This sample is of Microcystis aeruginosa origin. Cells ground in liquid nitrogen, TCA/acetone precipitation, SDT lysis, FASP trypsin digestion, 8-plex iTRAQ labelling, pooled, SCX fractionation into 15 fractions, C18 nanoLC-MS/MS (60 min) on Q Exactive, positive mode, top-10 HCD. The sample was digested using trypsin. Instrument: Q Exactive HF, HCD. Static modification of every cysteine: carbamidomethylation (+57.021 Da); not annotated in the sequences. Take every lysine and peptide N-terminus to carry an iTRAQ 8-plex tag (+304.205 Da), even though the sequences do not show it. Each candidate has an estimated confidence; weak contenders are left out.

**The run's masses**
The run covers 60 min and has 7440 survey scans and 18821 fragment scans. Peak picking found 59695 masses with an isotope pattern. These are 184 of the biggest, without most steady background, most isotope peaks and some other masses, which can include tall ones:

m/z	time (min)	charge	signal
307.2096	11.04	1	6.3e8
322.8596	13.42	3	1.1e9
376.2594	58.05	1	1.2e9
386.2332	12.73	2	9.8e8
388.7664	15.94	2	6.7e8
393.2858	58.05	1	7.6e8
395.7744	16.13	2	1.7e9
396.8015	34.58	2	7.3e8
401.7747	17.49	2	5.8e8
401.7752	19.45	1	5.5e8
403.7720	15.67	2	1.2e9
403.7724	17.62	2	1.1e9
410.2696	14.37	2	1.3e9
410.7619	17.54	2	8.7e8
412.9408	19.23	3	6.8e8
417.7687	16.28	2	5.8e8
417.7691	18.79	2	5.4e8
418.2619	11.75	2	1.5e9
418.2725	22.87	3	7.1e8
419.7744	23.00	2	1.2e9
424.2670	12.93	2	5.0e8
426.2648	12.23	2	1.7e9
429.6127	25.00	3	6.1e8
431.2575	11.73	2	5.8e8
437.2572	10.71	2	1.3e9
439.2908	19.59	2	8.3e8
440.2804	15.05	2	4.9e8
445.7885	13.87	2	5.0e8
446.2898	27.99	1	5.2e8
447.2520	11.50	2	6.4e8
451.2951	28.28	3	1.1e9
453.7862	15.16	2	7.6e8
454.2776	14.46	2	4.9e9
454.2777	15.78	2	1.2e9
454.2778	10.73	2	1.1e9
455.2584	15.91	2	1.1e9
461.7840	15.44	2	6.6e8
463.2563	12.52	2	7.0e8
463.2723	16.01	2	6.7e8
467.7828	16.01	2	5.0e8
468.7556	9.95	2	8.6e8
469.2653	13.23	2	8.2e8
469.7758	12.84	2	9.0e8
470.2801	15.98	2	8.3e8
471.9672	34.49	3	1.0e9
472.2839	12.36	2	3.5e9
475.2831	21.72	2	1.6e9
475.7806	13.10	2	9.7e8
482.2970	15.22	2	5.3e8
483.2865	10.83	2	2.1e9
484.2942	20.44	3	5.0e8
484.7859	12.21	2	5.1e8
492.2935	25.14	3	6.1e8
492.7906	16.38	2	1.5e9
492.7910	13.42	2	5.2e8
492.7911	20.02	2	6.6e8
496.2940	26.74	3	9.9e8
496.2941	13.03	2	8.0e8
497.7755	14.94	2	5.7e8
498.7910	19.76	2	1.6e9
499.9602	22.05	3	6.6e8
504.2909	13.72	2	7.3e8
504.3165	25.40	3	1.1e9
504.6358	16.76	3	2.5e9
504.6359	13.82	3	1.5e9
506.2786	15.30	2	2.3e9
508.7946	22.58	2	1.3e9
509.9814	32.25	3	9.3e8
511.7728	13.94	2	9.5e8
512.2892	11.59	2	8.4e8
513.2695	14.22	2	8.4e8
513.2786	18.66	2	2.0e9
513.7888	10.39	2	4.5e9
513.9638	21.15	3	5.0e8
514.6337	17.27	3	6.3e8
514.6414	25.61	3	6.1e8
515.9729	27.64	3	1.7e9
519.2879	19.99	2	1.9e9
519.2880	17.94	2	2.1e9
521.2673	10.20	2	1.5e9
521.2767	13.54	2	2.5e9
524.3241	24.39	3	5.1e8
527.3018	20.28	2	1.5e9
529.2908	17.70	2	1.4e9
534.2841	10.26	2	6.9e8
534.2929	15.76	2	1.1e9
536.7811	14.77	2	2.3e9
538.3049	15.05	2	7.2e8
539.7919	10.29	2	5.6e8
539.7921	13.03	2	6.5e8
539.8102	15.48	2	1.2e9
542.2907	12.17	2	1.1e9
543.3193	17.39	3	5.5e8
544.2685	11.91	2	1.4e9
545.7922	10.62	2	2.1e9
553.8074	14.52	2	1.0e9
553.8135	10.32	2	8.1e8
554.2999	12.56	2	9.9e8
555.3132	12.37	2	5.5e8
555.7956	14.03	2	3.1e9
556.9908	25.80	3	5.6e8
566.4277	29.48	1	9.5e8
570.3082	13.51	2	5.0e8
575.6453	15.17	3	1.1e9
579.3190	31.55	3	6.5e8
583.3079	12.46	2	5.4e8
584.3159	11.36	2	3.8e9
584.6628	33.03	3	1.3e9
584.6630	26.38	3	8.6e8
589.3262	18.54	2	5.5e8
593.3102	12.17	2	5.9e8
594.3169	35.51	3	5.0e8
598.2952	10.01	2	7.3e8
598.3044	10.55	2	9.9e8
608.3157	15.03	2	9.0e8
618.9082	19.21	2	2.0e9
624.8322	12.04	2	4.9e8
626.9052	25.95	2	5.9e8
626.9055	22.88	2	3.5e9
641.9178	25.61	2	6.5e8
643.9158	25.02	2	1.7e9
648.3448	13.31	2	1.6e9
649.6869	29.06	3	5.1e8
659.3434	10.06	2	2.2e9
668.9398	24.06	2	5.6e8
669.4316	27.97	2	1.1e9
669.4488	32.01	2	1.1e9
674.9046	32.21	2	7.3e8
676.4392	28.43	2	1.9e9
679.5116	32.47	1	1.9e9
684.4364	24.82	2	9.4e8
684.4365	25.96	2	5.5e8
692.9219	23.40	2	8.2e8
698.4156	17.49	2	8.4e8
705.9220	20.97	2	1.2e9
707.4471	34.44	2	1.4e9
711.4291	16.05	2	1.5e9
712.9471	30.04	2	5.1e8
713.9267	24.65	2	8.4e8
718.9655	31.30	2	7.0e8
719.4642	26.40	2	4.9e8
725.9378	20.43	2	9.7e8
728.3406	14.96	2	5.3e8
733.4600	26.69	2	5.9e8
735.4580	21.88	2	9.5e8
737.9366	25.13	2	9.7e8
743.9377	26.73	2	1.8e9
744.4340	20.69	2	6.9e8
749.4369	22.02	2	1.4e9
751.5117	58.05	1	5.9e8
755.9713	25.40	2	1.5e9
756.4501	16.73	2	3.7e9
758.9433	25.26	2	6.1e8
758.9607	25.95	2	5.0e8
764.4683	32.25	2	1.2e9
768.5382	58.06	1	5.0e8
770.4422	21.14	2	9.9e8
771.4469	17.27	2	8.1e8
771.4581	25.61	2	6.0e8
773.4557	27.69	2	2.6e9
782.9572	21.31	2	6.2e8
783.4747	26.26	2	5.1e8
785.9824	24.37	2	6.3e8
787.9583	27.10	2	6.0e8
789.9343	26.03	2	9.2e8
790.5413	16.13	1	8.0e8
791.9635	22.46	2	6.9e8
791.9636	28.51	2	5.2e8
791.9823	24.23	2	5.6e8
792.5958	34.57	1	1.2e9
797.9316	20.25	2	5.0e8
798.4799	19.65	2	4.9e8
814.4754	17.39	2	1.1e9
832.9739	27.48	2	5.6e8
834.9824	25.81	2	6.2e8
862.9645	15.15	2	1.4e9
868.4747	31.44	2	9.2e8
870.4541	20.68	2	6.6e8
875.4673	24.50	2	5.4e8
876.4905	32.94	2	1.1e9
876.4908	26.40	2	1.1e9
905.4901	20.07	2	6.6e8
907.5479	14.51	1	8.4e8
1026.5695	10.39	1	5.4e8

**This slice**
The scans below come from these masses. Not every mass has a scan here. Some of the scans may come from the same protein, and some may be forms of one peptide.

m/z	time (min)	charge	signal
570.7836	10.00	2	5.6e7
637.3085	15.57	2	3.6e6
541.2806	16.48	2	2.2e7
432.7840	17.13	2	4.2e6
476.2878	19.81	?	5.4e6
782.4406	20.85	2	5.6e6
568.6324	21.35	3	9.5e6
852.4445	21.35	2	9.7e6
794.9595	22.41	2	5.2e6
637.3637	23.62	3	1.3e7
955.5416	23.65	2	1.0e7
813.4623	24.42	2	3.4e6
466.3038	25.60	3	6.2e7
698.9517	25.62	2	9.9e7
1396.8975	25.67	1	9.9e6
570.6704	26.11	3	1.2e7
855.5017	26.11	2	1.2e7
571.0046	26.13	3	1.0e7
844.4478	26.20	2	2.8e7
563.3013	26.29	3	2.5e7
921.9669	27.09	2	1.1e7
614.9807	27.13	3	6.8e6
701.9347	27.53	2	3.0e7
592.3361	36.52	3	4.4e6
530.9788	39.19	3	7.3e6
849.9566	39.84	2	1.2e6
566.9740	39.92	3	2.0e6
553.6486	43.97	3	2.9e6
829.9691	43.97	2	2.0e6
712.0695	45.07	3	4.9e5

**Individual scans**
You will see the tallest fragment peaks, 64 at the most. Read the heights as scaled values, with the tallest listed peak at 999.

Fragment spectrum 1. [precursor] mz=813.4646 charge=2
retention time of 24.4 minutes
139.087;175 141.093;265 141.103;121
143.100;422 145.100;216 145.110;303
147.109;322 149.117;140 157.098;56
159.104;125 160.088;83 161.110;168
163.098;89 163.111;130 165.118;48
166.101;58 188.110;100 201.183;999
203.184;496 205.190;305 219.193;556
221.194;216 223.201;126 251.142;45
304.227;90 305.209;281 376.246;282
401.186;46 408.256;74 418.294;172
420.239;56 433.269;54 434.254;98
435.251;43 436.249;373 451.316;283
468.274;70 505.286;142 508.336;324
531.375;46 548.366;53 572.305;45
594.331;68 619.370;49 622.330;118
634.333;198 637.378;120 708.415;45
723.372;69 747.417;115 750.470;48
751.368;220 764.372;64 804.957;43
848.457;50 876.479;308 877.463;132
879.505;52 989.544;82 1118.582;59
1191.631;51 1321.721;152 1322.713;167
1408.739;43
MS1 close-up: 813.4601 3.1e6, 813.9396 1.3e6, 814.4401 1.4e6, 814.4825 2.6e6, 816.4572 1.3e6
Peak labels: y1 at 451.316, y2 at 508.336, y3 at 637.378, y4 at 750.470, y5 at 879.505, b1 at 376.246, b2 at 505.286, b3 at 634.333, b4 at 747.417, b6 at 989.544, b7 at 1118.582, y3-H2O at 619.370, precursor-NH3^2 at 804.957, intact tag at 305.209
Interpretation: AEELEIEGK - very strong
Source protein: Lipid II isoglutaminyl synthase (glutamine-hydrolyzing) subunit MurT (murT, B0JHP7)

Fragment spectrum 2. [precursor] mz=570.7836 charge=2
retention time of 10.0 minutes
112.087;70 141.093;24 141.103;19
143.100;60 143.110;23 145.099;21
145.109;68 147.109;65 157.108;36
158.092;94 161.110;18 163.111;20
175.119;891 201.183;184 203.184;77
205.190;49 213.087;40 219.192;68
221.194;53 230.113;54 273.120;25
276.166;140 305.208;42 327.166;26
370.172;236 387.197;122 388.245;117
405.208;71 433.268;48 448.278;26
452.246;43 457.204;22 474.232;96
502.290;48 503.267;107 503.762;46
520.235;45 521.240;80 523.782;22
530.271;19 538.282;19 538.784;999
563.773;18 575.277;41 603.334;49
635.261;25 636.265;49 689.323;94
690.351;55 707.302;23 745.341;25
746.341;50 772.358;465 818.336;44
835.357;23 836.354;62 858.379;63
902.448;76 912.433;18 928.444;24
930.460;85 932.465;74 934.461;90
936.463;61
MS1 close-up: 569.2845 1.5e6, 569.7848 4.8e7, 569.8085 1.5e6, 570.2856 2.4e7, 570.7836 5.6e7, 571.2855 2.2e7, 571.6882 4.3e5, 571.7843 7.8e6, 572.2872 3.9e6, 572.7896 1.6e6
Peak labels: y1 at 175.119, y3 at 387.197, y4 at 474.232, y5 at 575.277, y6 at 689.323, b1 at 452.246, y1-H2O at 157.108, y1-NH3 at 158.092, y2-NH3 at 273.120, y3-NH3 at 370.172, y4-NH3 at 457.204, b2-CH4SO at 502.290, b6-CH4SO at 902.448, precursor-CH4SO^2 at 538.784, imm R-NH3 at 112.087
Interpretation: M[+15.9949]NTSPDR - strong
Source protein: 2-isopropylmalate synthase (leuA, B0JGK2)

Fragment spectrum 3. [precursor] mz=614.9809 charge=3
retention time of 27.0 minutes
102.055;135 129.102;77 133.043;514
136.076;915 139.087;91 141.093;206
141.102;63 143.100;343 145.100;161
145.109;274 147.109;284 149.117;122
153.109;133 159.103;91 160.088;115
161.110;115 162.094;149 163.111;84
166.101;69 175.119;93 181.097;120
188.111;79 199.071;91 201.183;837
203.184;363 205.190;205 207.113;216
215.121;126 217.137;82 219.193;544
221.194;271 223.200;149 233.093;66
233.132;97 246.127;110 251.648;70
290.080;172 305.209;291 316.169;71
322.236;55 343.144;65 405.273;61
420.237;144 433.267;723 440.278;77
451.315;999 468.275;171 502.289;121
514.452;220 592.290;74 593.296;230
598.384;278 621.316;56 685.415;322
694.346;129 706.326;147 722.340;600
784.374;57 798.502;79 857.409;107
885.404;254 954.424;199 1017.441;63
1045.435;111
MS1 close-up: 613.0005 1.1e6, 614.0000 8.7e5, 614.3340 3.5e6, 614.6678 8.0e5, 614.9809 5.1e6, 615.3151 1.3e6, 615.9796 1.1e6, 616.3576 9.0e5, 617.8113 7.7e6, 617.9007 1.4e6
Peak labels: y1 at 451.315, y2 at 598.384, y3 at 685.415, y4 at 798.502, b1 at 433.267, b2 at 593.296, b3 at 722.340, b4 at 885.404, b5 at 1045.435, a1 at 405.273, a3 at 694.346, a4 at 857.409, a5 at 1017.441, imm E at 102.055, imm C(cam) at 133.043, imm Y at 136.076, intact tag at 305.209
Interpretation: QCEYCLSFK - very strong
Source protein: S-(hydroxymethyl)glutathione dehydrogenase (MAE_21280, B0JFU5)

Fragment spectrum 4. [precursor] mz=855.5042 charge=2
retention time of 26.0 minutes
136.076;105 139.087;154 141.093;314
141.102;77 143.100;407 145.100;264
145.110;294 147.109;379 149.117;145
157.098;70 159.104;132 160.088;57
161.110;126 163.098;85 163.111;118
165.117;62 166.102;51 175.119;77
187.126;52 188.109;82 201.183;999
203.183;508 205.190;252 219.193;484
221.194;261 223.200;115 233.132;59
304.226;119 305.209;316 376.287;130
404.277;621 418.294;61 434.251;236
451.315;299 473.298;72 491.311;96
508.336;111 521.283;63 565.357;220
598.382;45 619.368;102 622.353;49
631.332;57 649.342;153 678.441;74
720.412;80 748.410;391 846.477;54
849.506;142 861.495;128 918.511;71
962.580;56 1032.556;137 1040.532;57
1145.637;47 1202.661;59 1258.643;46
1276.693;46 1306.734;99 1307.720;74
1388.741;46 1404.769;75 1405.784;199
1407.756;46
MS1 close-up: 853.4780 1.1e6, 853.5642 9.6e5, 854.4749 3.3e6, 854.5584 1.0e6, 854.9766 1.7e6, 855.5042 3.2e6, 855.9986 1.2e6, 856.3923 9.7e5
Peak labels: y1 at 451.315, y2 at 508.336, y3 at 565.357, y4 at 678.441, y6 at 849.506, y7 at 962.580, b1 at 404.277, b2 at 491.311, b3 at 619.368, b4 at 748.410, b5 at 861.495, b6 at 918.511, b7 at 1032.556, b8 at 1145.637, b9 at 1202.661, b2-H2O at 473.298, a1 at 376.287, a4 at 720.412, intact tag at 305.209
Interpretation: VSQEIGNLGGK - very strong
Source protein: DUF3782 domain-containing protein (MAE_02700, B0JM75)

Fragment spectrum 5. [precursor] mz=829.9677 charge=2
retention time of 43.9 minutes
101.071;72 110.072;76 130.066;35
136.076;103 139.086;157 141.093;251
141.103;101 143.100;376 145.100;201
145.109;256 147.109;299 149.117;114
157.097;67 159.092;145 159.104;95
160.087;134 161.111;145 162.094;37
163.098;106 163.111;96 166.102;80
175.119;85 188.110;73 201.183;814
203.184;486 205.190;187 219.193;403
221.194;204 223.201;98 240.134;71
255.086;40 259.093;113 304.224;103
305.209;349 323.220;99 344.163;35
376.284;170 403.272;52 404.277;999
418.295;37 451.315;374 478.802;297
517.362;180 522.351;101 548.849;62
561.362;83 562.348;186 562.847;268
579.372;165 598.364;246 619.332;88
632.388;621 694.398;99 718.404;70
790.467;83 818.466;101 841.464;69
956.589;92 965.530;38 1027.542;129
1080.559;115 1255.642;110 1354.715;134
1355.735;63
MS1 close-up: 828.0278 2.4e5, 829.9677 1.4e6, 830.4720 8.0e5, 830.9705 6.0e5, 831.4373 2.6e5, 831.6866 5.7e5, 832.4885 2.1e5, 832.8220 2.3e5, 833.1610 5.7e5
Peak labels: y1 at 451.315, y2 at 579.372, y3 at 694.398, y4 at 841.464, y5 at 1027.542, y7 at 1255.642, b1 at 404.277, b2 at 517.362, b3 at 632.388, b4 at 818.466, b5 at 965.530, b6 at 1080.559, y2-H2O at 561.362, y2-NH3 at 562.348, a1 at 376.284, a4 at 790.467, imm Q at 101.071, imm W at 159.092, intact tag at 305.209
Interpretation: VLDWFDQK - very strong
Source protein: Predicted alpha/beta hydrolase (MAE_08870, B0JQQ0)

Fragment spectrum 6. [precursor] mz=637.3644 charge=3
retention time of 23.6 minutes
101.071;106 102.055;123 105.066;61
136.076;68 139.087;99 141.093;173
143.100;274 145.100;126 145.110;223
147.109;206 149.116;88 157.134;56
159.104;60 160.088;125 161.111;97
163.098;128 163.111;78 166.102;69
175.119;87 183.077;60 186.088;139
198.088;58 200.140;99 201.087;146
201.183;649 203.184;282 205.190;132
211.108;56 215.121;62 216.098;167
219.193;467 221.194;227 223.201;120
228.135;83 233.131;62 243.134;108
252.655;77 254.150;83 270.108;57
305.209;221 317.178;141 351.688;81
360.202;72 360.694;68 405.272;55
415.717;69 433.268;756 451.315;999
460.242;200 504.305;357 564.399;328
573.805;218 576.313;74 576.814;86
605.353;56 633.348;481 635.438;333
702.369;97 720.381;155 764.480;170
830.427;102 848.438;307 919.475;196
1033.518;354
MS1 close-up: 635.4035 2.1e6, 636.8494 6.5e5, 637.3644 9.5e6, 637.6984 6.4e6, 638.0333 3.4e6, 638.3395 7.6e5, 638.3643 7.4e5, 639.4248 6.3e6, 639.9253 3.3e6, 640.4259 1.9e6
Peak labels: y1 at 451.315, y2 at 564.399, y3 at 635.438, y4 at 764.480, b1 at 433.268, b2 at 504.305, b3 at 633.348, b4 at 720.381, b5 at 848.438, b6 at 919.475, b7 at 1033.518, b4-H2O at 702.369, b5-H2O at 830.427, a1 at 405.272, a3 at 605.353, int. AE-H2O at 183.077, int. AN at 186.088, int. SQ-H2O at 198.088, int. NL-CO at 200.140, int. AE at 201.087, int. SQ at 216.098, int. NL at 228.135, int. LE at 243.134, imm Q at 101.071, imm E at 102.055, intact tag at 305.209
Interpretation: QAESQANLEALK - very strong
Source protein: Uncharacterized protein (MAE_11220, B0JSQ0)

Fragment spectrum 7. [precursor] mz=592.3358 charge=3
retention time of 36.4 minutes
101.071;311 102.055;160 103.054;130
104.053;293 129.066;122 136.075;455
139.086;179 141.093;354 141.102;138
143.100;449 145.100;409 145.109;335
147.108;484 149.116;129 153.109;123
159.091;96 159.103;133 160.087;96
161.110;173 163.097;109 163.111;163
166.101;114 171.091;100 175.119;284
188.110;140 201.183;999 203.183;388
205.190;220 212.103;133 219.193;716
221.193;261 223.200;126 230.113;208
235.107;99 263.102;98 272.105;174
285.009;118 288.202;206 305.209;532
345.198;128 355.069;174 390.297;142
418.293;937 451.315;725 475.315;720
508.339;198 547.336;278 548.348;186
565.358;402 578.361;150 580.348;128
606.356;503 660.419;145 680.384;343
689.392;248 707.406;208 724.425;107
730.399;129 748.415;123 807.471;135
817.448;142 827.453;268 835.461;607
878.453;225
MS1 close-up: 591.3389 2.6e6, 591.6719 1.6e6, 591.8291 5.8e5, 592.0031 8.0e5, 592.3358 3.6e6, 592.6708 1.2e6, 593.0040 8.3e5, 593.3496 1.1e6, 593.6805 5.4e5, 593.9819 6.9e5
Peak labels: y1 at 451.315, y2 at 565.358, y3 at 680.384, y4 at 827.453, b1 at 418.293, b2 at 475.315, b3 at 606.356, b4 at 707.406, b5 at 835.461, b4-H2O at 689.392, b5-H2O at 817.448, a1 at 390.297, a3 at 578.361, a5 at 807.471, imm Q at 101.071, imm M at 104.053, intact tag at 305.209
Interpretation: LGMTQIFDNK - very strong
Source protein: Large ribosomal subunit protein uL3 (rplC, B0JI03)

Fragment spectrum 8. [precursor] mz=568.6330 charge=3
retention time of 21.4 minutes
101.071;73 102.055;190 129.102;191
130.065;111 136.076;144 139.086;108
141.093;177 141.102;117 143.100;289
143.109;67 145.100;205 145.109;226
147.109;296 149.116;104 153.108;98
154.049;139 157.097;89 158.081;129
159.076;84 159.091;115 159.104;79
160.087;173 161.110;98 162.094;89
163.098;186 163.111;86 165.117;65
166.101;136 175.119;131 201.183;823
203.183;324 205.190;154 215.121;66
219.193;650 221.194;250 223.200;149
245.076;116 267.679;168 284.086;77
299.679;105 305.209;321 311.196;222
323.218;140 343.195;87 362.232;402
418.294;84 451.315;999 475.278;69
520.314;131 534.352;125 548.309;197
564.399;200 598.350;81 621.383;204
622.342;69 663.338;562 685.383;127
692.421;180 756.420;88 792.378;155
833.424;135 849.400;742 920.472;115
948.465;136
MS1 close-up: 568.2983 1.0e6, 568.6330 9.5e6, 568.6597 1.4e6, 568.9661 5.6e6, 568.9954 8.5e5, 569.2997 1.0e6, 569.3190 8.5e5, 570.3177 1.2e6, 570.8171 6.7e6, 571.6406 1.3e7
Peak labels: y1 at 451.315, y2 at 598.350, y2^2 at 299.679, y3 at 685.383, y3^2 at 343.195, y4 at 756.420, b1 at 362.232, b2 at 548.309, b3 at 663.338, b4 at 792.378, b5 at 849.400, b6 at 948.465, y2-CH4SO at 534.352, y2-CH4SO^2 at 267.679, y3-CH4SO at 621.383, y3-CH4SO^2 at 311.196, y4-CH4SO at 692.421, a2 at 520.314, a6 at 920.472, imm E at 102.055, imm W at 159.091, intact tag at 305.209
Interpretation: GWDEGVASM[+15.9949]K - very strong
Source protein: Peptidyl-prolyl cis-trans isomerase (ytfC, B0JGJ4)

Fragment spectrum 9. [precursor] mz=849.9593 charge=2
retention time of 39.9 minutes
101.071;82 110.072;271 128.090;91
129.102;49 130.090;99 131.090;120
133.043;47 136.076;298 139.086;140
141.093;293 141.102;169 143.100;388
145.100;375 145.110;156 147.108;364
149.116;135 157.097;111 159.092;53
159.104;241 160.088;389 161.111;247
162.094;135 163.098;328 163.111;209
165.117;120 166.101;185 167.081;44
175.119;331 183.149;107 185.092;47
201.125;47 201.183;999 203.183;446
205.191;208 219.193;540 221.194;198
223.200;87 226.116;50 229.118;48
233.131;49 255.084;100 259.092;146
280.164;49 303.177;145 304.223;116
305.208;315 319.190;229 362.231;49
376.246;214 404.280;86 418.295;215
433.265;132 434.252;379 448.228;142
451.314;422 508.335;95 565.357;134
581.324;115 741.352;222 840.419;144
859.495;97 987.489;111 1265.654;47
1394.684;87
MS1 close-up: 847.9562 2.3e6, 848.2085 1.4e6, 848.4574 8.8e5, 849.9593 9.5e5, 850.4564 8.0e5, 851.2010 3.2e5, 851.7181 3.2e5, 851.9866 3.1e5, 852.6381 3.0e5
Peak labels: y1 at 451.314, y2 at 508.335, y3 at 565.357, y5 at 859.495, y8 at 1265.654, b1 at 434.252, b2 at 581.324, b3 at 741.352, b4 at 840.419, b5 at 987.489, imm C(cam) at 133.043
Interpretation: EFCVFFGGK - strong
Source protein: NADH dehydrogenase subunit 5 (ndhF3, B0JV00)

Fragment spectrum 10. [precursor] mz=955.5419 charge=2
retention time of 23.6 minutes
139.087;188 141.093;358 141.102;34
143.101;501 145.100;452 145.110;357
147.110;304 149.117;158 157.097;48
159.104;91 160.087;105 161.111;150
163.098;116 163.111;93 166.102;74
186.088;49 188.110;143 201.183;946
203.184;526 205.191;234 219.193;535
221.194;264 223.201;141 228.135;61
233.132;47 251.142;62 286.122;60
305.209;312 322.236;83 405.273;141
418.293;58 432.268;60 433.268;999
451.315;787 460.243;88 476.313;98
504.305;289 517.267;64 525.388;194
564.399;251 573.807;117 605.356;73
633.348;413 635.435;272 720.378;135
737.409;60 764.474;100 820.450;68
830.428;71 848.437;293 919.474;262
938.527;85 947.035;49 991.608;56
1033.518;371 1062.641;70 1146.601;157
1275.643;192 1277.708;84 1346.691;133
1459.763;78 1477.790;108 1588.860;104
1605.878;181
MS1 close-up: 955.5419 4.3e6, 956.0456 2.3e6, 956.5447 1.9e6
The same neutral mass as scan 6, at another charge and at about the same time. The peaks in common include that scan's b4, b5, b6, b7, y1, y2, y3 and y4.
Peak labels: y1 at 451.315, y2 at 564.399, y3 at 635.435, y4 at 764.474, y6 at 991.608, y7 at 1062.641, b1 at 433.268, b2 at 504.305, b3 at 633.348, b4 at 720.378, b5 at 848.437, b6 at 919.474, b7 at 1033.518, b8 at 1146.601, b9 at 1275.643, b11 at 1459.763, b5-H2O at 830.428, a1 at 405.273, a2 at 476.313, a3 at 605.356, int. AN at 186.088, int. NL at 228.135, intact tag at 305.209
Interpretation: QAESQANLEALK - very strong
Source protein: Uncharacterized protein (MAE_11220, B0JSQ0)

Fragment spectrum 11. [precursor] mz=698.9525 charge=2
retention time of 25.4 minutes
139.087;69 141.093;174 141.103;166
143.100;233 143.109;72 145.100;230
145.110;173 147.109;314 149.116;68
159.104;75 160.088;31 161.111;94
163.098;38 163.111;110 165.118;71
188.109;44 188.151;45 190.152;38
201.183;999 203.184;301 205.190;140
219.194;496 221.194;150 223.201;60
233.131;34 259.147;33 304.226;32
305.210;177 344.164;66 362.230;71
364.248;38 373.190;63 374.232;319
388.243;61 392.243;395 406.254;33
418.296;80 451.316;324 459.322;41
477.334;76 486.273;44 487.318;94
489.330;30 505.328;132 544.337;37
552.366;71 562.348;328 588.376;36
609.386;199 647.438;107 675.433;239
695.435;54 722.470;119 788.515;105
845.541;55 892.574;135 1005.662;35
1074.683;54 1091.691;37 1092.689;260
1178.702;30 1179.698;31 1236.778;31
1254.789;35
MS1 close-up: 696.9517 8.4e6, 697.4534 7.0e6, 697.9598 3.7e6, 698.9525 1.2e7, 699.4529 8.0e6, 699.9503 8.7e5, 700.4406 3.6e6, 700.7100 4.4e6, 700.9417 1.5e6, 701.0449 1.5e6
Peak labels: y1 at 451.316, y2 at 552.366, y3 at 609.386, y4 at 722.470, y6 at 892.574, y7 at 1005.662, b1 at 392.243, b2 at 505.328, b3 at 562.348, b4 at 675.433, b5 at 788.515, b6 at 845.541, b2-H2O at 487.318, b3-H2O at 544.337, a1 at 364.248, a2 at 477.334, a4 at 647.438, intact tag at 305.210
Interpretation: SIGILGTK - very strong
Source protein: Large ribosomal subunit protein uL3 (rplC, B0JI03)

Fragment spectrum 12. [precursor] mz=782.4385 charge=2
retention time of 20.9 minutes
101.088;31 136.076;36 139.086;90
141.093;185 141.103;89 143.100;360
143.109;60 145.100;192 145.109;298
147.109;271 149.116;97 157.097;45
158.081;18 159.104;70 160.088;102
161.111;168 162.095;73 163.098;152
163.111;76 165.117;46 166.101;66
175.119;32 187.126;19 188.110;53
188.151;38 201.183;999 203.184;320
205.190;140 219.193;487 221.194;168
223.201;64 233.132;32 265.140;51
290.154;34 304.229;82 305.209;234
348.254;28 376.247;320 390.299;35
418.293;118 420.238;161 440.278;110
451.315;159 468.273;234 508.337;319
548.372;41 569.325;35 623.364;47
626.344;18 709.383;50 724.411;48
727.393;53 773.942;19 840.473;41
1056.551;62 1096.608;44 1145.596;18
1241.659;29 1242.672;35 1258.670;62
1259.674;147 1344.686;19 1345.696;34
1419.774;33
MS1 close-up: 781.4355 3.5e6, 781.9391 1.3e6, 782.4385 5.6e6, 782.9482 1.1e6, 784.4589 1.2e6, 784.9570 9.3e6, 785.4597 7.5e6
Peak labels: y1 at 451.315, y2 at 508.337, y3 at 623.364, y4 at 724.411, y8 at 1096.608, b1 at 468.273, b2 at 569.325, b3 at 626.344, b4 at 727.393, b5 at 840.473, b7 at 1056.551, b4-H2O at 709.383, a1 at 440.278, imm Y at 136.076, intact tag at 305.209
Interpretation: YTGTLTDGK - very strong
Source protein: Peptidyl-prolyl cis-trans isomerase (ytfC, B0JGJ4)

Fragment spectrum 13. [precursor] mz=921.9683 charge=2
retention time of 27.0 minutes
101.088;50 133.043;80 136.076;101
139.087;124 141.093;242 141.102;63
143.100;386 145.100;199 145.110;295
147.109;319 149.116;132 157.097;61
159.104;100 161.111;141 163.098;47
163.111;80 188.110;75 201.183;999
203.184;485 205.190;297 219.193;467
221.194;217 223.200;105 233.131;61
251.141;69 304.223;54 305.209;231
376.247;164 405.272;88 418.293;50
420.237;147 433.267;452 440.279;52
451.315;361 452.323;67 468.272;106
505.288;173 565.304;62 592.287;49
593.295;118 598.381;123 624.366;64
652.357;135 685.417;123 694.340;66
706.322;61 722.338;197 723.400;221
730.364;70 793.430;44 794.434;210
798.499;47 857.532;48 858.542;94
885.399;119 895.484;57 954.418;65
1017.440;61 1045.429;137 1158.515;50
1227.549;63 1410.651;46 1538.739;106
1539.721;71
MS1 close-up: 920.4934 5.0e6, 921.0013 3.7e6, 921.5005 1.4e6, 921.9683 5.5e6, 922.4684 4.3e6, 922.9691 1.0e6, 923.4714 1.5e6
The same neutral mass as scan 3, at another charge and at about the same time. The peaks in common include that scan's b2, b3, b4, b5, y1, y2, y3 and y4.
Peak labels: y1 at 451.315, y2 at 598.381, y3 at 685.417, y4 at 798.499, y8 at 1410.651, b1 at 433.267, b2 at 593.295, b3 at 722.338, b4 at 885.399, b5 at 1045.429, b6 at 1158.515, a1 at 405.272, a2 at 565.304, a3 at 694.340, a5 at 1017.440, imm C(cam) at 133.043, imm Y at 136.076, intact tag at 305.209
Interpretation: QCEYCLSFK - very strong
Source protein: S-(hydroxymethyl)glutathione dehydrogenase (MAE_21280, B0JFU5)

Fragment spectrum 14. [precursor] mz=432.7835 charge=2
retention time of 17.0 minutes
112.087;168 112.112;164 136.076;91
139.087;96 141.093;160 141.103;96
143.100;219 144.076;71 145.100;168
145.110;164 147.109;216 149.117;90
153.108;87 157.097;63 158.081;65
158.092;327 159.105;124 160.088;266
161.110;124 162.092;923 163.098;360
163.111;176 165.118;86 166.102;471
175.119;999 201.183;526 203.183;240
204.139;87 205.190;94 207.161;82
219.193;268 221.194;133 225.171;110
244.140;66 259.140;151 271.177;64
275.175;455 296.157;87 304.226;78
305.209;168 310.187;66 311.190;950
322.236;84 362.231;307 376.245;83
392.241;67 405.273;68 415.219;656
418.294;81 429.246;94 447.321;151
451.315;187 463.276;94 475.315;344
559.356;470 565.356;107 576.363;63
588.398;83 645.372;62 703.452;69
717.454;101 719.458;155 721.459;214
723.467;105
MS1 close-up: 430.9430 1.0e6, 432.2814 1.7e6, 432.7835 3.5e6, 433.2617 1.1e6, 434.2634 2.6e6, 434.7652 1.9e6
Peak labels: no ion series assigned
Interpretation: no peptide assigned

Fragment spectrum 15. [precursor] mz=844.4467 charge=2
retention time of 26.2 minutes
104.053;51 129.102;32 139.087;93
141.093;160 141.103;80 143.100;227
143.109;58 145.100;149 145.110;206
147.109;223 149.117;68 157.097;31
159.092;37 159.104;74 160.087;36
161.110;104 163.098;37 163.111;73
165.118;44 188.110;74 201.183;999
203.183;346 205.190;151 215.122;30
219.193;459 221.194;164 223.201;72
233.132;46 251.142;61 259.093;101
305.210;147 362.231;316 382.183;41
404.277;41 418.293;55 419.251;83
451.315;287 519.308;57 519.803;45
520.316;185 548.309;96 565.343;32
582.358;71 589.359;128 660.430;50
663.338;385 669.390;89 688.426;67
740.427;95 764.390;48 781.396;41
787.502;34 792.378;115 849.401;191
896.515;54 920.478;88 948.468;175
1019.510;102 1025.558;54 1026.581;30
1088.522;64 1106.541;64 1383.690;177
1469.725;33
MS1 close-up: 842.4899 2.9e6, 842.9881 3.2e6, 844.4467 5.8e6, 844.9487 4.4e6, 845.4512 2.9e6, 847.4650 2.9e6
Against scan 8, this peptide measures about 16.00 Da lighter. Shared peaks include scan 8's b1, b2, b3, b4, b5, b6 and y1. Shifted by that mass: scan 8's y2 to 582.358, y3 to 669.390, y4 to 740.427.
Peak labels: y1 at 451.315, y2 at 582.358, y3 at 669.390, y4 at 740.427, y6 at 896.515, y7 at 1025.558, b1 at 362.231, b2 at 548.309, b3 at 663.338, b4 at 792.378, b5 at 849.401, b6 at 948.468, b7 at 1019.510, b8 at 1106.541, b8-H2O at 1088.522, a2 at 520.316, a4 at 764.390, a6 at 920.478, imm M at 104.053, imm W at 159.092, intact tag at 305.210
Interpretation: GWDEGVASMK - very strong
Source protein: Peptidyl-prolyl cis-trans isomerase (ytfC, B0JGJ4)

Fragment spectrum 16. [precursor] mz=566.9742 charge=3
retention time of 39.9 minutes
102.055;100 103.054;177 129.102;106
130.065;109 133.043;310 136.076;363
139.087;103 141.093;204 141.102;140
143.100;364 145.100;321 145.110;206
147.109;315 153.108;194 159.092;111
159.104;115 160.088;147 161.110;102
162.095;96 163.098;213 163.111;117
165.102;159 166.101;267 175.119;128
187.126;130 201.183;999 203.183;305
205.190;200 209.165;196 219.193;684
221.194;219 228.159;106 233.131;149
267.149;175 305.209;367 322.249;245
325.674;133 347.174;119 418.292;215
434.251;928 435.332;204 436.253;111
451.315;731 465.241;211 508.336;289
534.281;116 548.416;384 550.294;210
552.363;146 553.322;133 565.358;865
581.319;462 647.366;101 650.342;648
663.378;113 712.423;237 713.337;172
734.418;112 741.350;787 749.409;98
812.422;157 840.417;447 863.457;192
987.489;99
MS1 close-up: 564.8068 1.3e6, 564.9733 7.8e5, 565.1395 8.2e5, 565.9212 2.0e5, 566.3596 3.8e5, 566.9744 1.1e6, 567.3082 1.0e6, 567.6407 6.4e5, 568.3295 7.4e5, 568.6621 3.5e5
The same neutral mass as scan 9, at another charge and at about the same time. Recurring here: that scan's b1, b2, b3, b4, b5, y1, y2 and y3.
Peak labels: y1 at 451.315, y2 at 508.336, y3 at 565.358, y4 at 712.423, b1 at 434.251, b2 at 581.319, b3 at 741.350, b4 at 840.417, b5 at 987.489, a2 at 553.322, a4 at 812.422, imm E at 102.055, imm C(cam) at 133.043, intact tag at 305.209
Interpretation: EFCVFFGGK - very strong
Source protein: NADH dehydrogenase subunit 5 (ndhF3, B0JV00)

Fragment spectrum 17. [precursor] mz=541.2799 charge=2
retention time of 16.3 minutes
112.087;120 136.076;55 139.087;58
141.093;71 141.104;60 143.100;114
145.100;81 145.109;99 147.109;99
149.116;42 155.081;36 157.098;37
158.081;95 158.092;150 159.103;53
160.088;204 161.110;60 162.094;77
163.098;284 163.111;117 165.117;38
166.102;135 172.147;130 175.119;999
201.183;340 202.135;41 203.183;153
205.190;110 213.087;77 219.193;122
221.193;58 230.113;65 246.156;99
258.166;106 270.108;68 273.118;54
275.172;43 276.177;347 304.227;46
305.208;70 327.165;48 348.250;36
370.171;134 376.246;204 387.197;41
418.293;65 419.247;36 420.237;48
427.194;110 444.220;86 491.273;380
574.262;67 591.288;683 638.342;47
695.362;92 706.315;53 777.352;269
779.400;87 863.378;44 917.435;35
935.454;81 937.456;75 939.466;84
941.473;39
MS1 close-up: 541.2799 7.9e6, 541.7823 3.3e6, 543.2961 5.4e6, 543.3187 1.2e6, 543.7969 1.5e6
Peak labels: y1 at 175.119, y3 at 387.197, y4 at 444.220, y5 at 591.288, y6 at 706.315, b1 at 376.246, b2 at 491.273, b3 at 638.342, b4 at 695.362, y1-NH3 at 158.092, y2-NH3 at 273.118, y3-NH3 at 370.171, y4-NH3 at 427.194, y5-NH3 at 574.262, a1 at 348.250, int. GPD at 270.108, imm R-NH3 at 112.087, intact tag at 305.208
Interpretation: ADFGPDR - very strong
Source protein: Uncharacterized protein (MAE_04710, B0JNC9)

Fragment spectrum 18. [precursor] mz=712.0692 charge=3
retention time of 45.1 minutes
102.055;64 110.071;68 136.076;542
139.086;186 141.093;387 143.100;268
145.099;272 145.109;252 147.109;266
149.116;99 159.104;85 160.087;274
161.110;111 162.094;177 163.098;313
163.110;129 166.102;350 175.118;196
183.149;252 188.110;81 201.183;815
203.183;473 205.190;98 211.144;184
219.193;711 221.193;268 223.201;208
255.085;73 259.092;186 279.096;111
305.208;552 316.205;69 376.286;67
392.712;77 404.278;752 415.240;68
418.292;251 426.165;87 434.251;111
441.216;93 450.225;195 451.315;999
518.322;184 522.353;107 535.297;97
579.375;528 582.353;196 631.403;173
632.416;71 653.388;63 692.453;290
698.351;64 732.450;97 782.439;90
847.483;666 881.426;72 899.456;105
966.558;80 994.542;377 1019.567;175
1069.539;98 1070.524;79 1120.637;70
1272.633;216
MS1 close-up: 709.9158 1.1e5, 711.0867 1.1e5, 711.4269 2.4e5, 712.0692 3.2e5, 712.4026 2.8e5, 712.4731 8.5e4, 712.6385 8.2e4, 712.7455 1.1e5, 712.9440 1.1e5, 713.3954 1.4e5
Peak labels: y1 at 451.315, y2 at 522.353, y3 at 579.375, y4 at 692.453, b1 at 404.278, b2 at 518.322, b3 at 631.403, b4 at 732.450, b5 at 847.483, b6 at 994.542, b8 at 1272.633, a1 at 376.286, int. DFY at 426.165, imm Y at 136.076, intact tag at 305.208
Interpretation: VNLTDFYDAVLGAK - very strong
Source protein: Transcriptional regulator (MAE_13690, B0JU03)

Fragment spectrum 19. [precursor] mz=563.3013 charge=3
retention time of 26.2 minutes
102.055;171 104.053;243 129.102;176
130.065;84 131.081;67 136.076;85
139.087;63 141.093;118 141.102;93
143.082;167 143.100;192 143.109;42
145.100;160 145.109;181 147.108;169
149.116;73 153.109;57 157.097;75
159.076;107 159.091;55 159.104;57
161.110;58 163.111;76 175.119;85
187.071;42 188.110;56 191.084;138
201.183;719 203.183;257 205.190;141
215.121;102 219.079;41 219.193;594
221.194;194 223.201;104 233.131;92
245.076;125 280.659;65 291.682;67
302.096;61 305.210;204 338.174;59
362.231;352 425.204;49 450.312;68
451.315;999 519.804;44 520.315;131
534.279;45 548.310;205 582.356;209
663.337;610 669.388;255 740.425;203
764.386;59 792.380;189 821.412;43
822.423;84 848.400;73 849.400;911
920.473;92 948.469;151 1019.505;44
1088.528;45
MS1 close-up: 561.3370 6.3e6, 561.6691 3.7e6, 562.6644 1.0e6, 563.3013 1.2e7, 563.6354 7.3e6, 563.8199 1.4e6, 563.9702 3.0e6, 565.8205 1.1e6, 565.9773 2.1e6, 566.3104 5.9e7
The same neutral mass as scan 15, at another charge and at about the same time. Shared peaks include that scan's b4, b5, b6, b7, y1, y2, y3 and y4.
Peak labels: y1 at 451.315, y2 at 582.356, y2^2 at 291.682, y3 at 669.388, y4 at 740.425, b1 at 362.231, b2 at 548.310, b3 at 663.337, b4 at 792.380, b5 at 849.400, b6 at 948.469, b7 at 1019.505, b8-H2O at 1088.528, a2 at 520.315, a4 at 764.386, a6 at 920.473, int. GV-CO at 129.102, int. AS-CO at 131.081, int. GV at 157.097, int. AS at 159.076, int. EG at 187.071, int. SM-CO at 191.084, int. SM at 219.079, int. DE at 245.076, int. DEG at 302.096, imm E at 102.055, imm M at 104.053, imm W at 159.091, intact tag at 305.210
Interpretation: GWDEGVASMK - very strong
Source protein: Peptidyl-prolyl cis-trans isomerase (ytfC, B0JGJ4)

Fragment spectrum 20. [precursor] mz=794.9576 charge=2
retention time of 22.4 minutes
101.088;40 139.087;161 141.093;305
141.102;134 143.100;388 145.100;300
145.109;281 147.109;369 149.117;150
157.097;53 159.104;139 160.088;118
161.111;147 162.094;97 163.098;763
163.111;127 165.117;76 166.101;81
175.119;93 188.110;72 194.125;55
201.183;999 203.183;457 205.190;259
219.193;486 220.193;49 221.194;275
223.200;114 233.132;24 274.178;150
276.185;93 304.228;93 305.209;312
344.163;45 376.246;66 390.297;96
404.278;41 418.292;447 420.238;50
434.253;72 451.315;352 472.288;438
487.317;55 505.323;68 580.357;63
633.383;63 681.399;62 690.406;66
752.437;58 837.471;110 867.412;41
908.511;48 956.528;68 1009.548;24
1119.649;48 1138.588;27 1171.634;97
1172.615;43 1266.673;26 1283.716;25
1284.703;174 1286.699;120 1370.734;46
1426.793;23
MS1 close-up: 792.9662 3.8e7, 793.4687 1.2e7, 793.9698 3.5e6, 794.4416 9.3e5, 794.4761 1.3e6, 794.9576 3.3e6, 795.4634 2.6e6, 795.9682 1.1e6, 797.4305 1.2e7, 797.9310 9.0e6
Peak labels: y1 at 451.315, y2 at 580.357, y3 at 681.399, y4 at 752.437, y6 at 956.528, y8 at 1171.634, b1 at 418.292, b2 at 505.323, b3 at 633.383, b4 at 690.406, b5 at 837.471, b6 at 908.511, b7 at 1009.548, b8 at 1138.588, b2-H2O at 487.317, a1 at 390.297, intact tag at 305.209
Interpretation: ISQGFATEK - very strong
Source protein: CHAT domain-containing protein (MAE_16300, B0JVB8)

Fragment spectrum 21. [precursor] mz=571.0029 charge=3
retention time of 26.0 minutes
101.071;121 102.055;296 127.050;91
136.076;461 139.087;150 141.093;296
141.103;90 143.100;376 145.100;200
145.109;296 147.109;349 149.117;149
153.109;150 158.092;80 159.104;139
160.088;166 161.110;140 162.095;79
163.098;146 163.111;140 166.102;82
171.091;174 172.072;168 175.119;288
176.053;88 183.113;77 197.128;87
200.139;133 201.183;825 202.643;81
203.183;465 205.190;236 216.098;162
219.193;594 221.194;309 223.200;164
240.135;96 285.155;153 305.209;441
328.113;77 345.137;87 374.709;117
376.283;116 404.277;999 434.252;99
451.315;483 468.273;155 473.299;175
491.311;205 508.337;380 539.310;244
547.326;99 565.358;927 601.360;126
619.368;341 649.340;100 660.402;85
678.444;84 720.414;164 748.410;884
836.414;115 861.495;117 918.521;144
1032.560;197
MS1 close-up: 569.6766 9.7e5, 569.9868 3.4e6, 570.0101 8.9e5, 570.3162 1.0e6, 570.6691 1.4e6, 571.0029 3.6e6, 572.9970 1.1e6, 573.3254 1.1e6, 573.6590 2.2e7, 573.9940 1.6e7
Peak labels: y1 at 451.315, y2 at 508.337, y3 at 565.358, y4 at 678.444, b1 at 404.277, b2 at 491.311, b3 at 619.368, b4 at 748.410, b5 at 861.495, b6 at 918.521, b7 at 1032.560, b2-H2O at 473.299, b3-H2O at 601.360, a1 at 376.283, a4 at 720.414, int. IGN at 285.155, int. SQE at 345.137, imm Q at 101.071, imm E at 102.055, intact tag at 305.209
Interpretation: VSQEIGNLGGK selected as M+1 - very strong
Source protein: DUF3782 domain-containing protein (MAE_02700, B0JM75)

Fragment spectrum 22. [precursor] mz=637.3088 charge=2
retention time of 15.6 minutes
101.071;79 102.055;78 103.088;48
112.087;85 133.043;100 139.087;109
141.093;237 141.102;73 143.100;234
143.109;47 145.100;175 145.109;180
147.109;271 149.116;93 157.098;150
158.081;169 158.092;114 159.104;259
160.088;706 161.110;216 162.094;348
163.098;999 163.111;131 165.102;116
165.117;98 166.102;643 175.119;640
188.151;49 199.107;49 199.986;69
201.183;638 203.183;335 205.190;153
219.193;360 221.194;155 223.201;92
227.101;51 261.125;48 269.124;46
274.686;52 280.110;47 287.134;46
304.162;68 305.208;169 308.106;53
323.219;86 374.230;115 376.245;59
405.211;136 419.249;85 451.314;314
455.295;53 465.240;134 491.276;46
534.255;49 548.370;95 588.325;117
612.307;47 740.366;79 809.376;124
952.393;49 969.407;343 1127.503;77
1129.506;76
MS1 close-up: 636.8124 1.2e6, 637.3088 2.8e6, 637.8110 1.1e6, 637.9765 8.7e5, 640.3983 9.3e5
Peak labels: y1 at 175.119, y2 at 304.162, y3 at 405.211, y4 at 534.255, y6 at 809.376, b1 at 465.240, b2 at 612.307, b3 at 740.366, y1-NH3 at 158.092, y2-NH3 at 287.134, imm Q at 101.071, imm E at 102.055, imm R-NH3 at 112.087, imm C(cam) at 133.043
Interpretation: CFQETER - strong
Source protein: DUF3782 domain-containing protein (MAE_02700, B0JM75)

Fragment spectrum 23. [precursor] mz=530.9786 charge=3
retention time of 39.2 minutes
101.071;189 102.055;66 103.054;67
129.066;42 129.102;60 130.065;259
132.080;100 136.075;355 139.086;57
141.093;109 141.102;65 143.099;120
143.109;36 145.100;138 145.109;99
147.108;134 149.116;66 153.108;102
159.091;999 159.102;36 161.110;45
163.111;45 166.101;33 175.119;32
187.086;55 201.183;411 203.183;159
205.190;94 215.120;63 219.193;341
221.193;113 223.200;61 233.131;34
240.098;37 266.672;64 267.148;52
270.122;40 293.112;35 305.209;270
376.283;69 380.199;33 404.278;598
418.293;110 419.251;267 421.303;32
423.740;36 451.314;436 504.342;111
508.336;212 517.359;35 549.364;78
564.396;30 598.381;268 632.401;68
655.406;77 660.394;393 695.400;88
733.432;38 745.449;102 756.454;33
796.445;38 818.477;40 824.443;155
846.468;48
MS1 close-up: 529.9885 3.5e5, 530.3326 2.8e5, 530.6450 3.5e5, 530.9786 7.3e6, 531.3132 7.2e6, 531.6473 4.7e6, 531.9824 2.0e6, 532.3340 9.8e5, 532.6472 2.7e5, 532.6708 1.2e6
Peak labels: y1 at 451.314, y2 at 598.381, y3 at 745.449, b1 at 404.278, b3 at 660.394, b4 at 846.468, a1 at 376.283, a2 at 504.342, a3 at 632.401, a4 at 818.477, imm Q at 101.071, imm W at 159.091, intact tag at 305.209
Interpretation: VQQWFFK - very strong
Source protein: Uncharacterized protein (MAE_04710, B0JNC9)

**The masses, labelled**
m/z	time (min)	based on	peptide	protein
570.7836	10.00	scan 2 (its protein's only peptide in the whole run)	M[+15.9949]NTSPDR	leuA (rests on one peptide)
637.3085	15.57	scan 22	CFQETER	DUF3782 domain-containing protein (B0JM75)
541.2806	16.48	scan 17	ADFGPDR	Uncharacterized protein (B0JNC9)
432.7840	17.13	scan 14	unknown	-
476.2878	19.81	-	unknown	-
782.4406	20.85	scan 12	YTGTLTDGK	ytfC
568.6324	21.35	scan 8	GWDEGVASM[+15.9949]K	ytfC
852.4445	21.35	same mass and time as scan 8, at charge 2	GWDEGVASM[+15.9949]K	ytfC
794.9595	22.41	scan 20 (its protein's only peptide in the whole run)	ISQGFATEK	CHAT domain-containing protein (B0JVB8) (rests on one peptide)
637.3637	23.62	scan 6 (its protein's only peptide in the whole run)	QAESQANLEALK	Uncharacterized protein (B0JSQ0) (rests on one peptide)
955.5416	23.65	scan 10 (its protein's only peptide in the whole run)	QAESQANLEALK	Uncharacterized protein (B0JSQ0) (rests on one peptide)
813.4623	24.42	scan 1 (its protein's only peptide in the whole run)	AEELEIEGK	murT (rests on one peptide)
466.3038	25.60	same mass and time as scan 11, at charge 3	SIGILGTK	rplC
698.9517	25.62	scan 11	SIGILGTK	rplC
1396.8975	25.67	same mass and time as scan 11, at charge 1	SIGILGTK	rplC
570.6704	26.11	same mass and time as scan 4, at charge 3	VSQEIGNLGGK	DUF3782 domain-containing protein (B0JM75)
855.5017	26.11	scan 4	VSQEIGNLGGK	DUF3782 domain-containing protein (B0JM75)
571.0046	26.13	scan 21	VSQEIGNLGGK selected as M+1	DUF3782 domain-containing protein (B0JM75)
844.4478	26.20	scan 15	GWDEGVASMK	ytfC
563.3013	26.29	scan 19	GWDEGVASMK	ytfC
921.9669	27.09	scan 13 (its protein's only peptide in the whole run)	QCEYCLSFK	S-(hydroxymethyl)glutathione dehydrogenase (B0JFU5) (rests on one peptide)
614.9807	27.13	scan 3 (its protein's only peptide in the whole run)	QCEYCLSFK	S-(hydroxymethyl)glutathione dehydrogenase (B0JFU5) (rests on one peptide)
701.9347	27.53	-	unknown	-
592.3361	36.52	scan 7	LGMTQIFDNK	rplC
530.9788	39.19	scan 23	VQQWFFK	Uncharacterized protein (B0JNC9)
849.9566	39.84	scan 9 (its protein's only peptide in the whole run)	EFCVFFGGK	ndhF3 (rests on one peptide)
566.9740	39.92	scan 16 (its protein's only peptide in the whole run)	EFCVFFGGK	ndhF3 (rests on one peptide)
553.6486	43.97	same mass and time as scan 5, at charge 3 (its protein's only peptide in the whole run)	VLDWFDQK	Predicted alpha/beta hydrolase (B0JQQ0) (rests on one peptide)
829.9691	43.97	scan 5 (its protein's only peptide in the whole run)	VLDWFDQK	Predicted alpha/beta hydrolase (B0JQQ0) (rests on one peptide)
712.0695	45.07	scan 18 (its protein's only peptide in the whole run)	VNLTDFYDAVLGAK	Transcriptional regulator (B0JU03) (rests on one peptide)

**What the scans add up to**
- Scans 4, 21 and 22: 2 peptides of DUF3782 domain-containing protein (MAE_02700, B0JM75). These scans cover residues 25-31 and 61-71 of its 204 residues.
- Scans 7 and 11: 2 peptides of Large ribosomal subunit protein uL3 (rplC, B0JI03). These scans cover residues 2-19 of its 212 residues.
- Scans 8, 12, 15 and 19: 2 peptides of Peptidyl-prolyl cis-trans isomerase (ytfC, B0JGJ4). These scans cover residues 88-96 and 120-129 of its 169 residues.
- Scans 17 and 23: 2 peptides of Uncharacterized protein (MAE_04710, B0JNC9). These scans cover residues 291-297 and 360-366 of its 426 residues.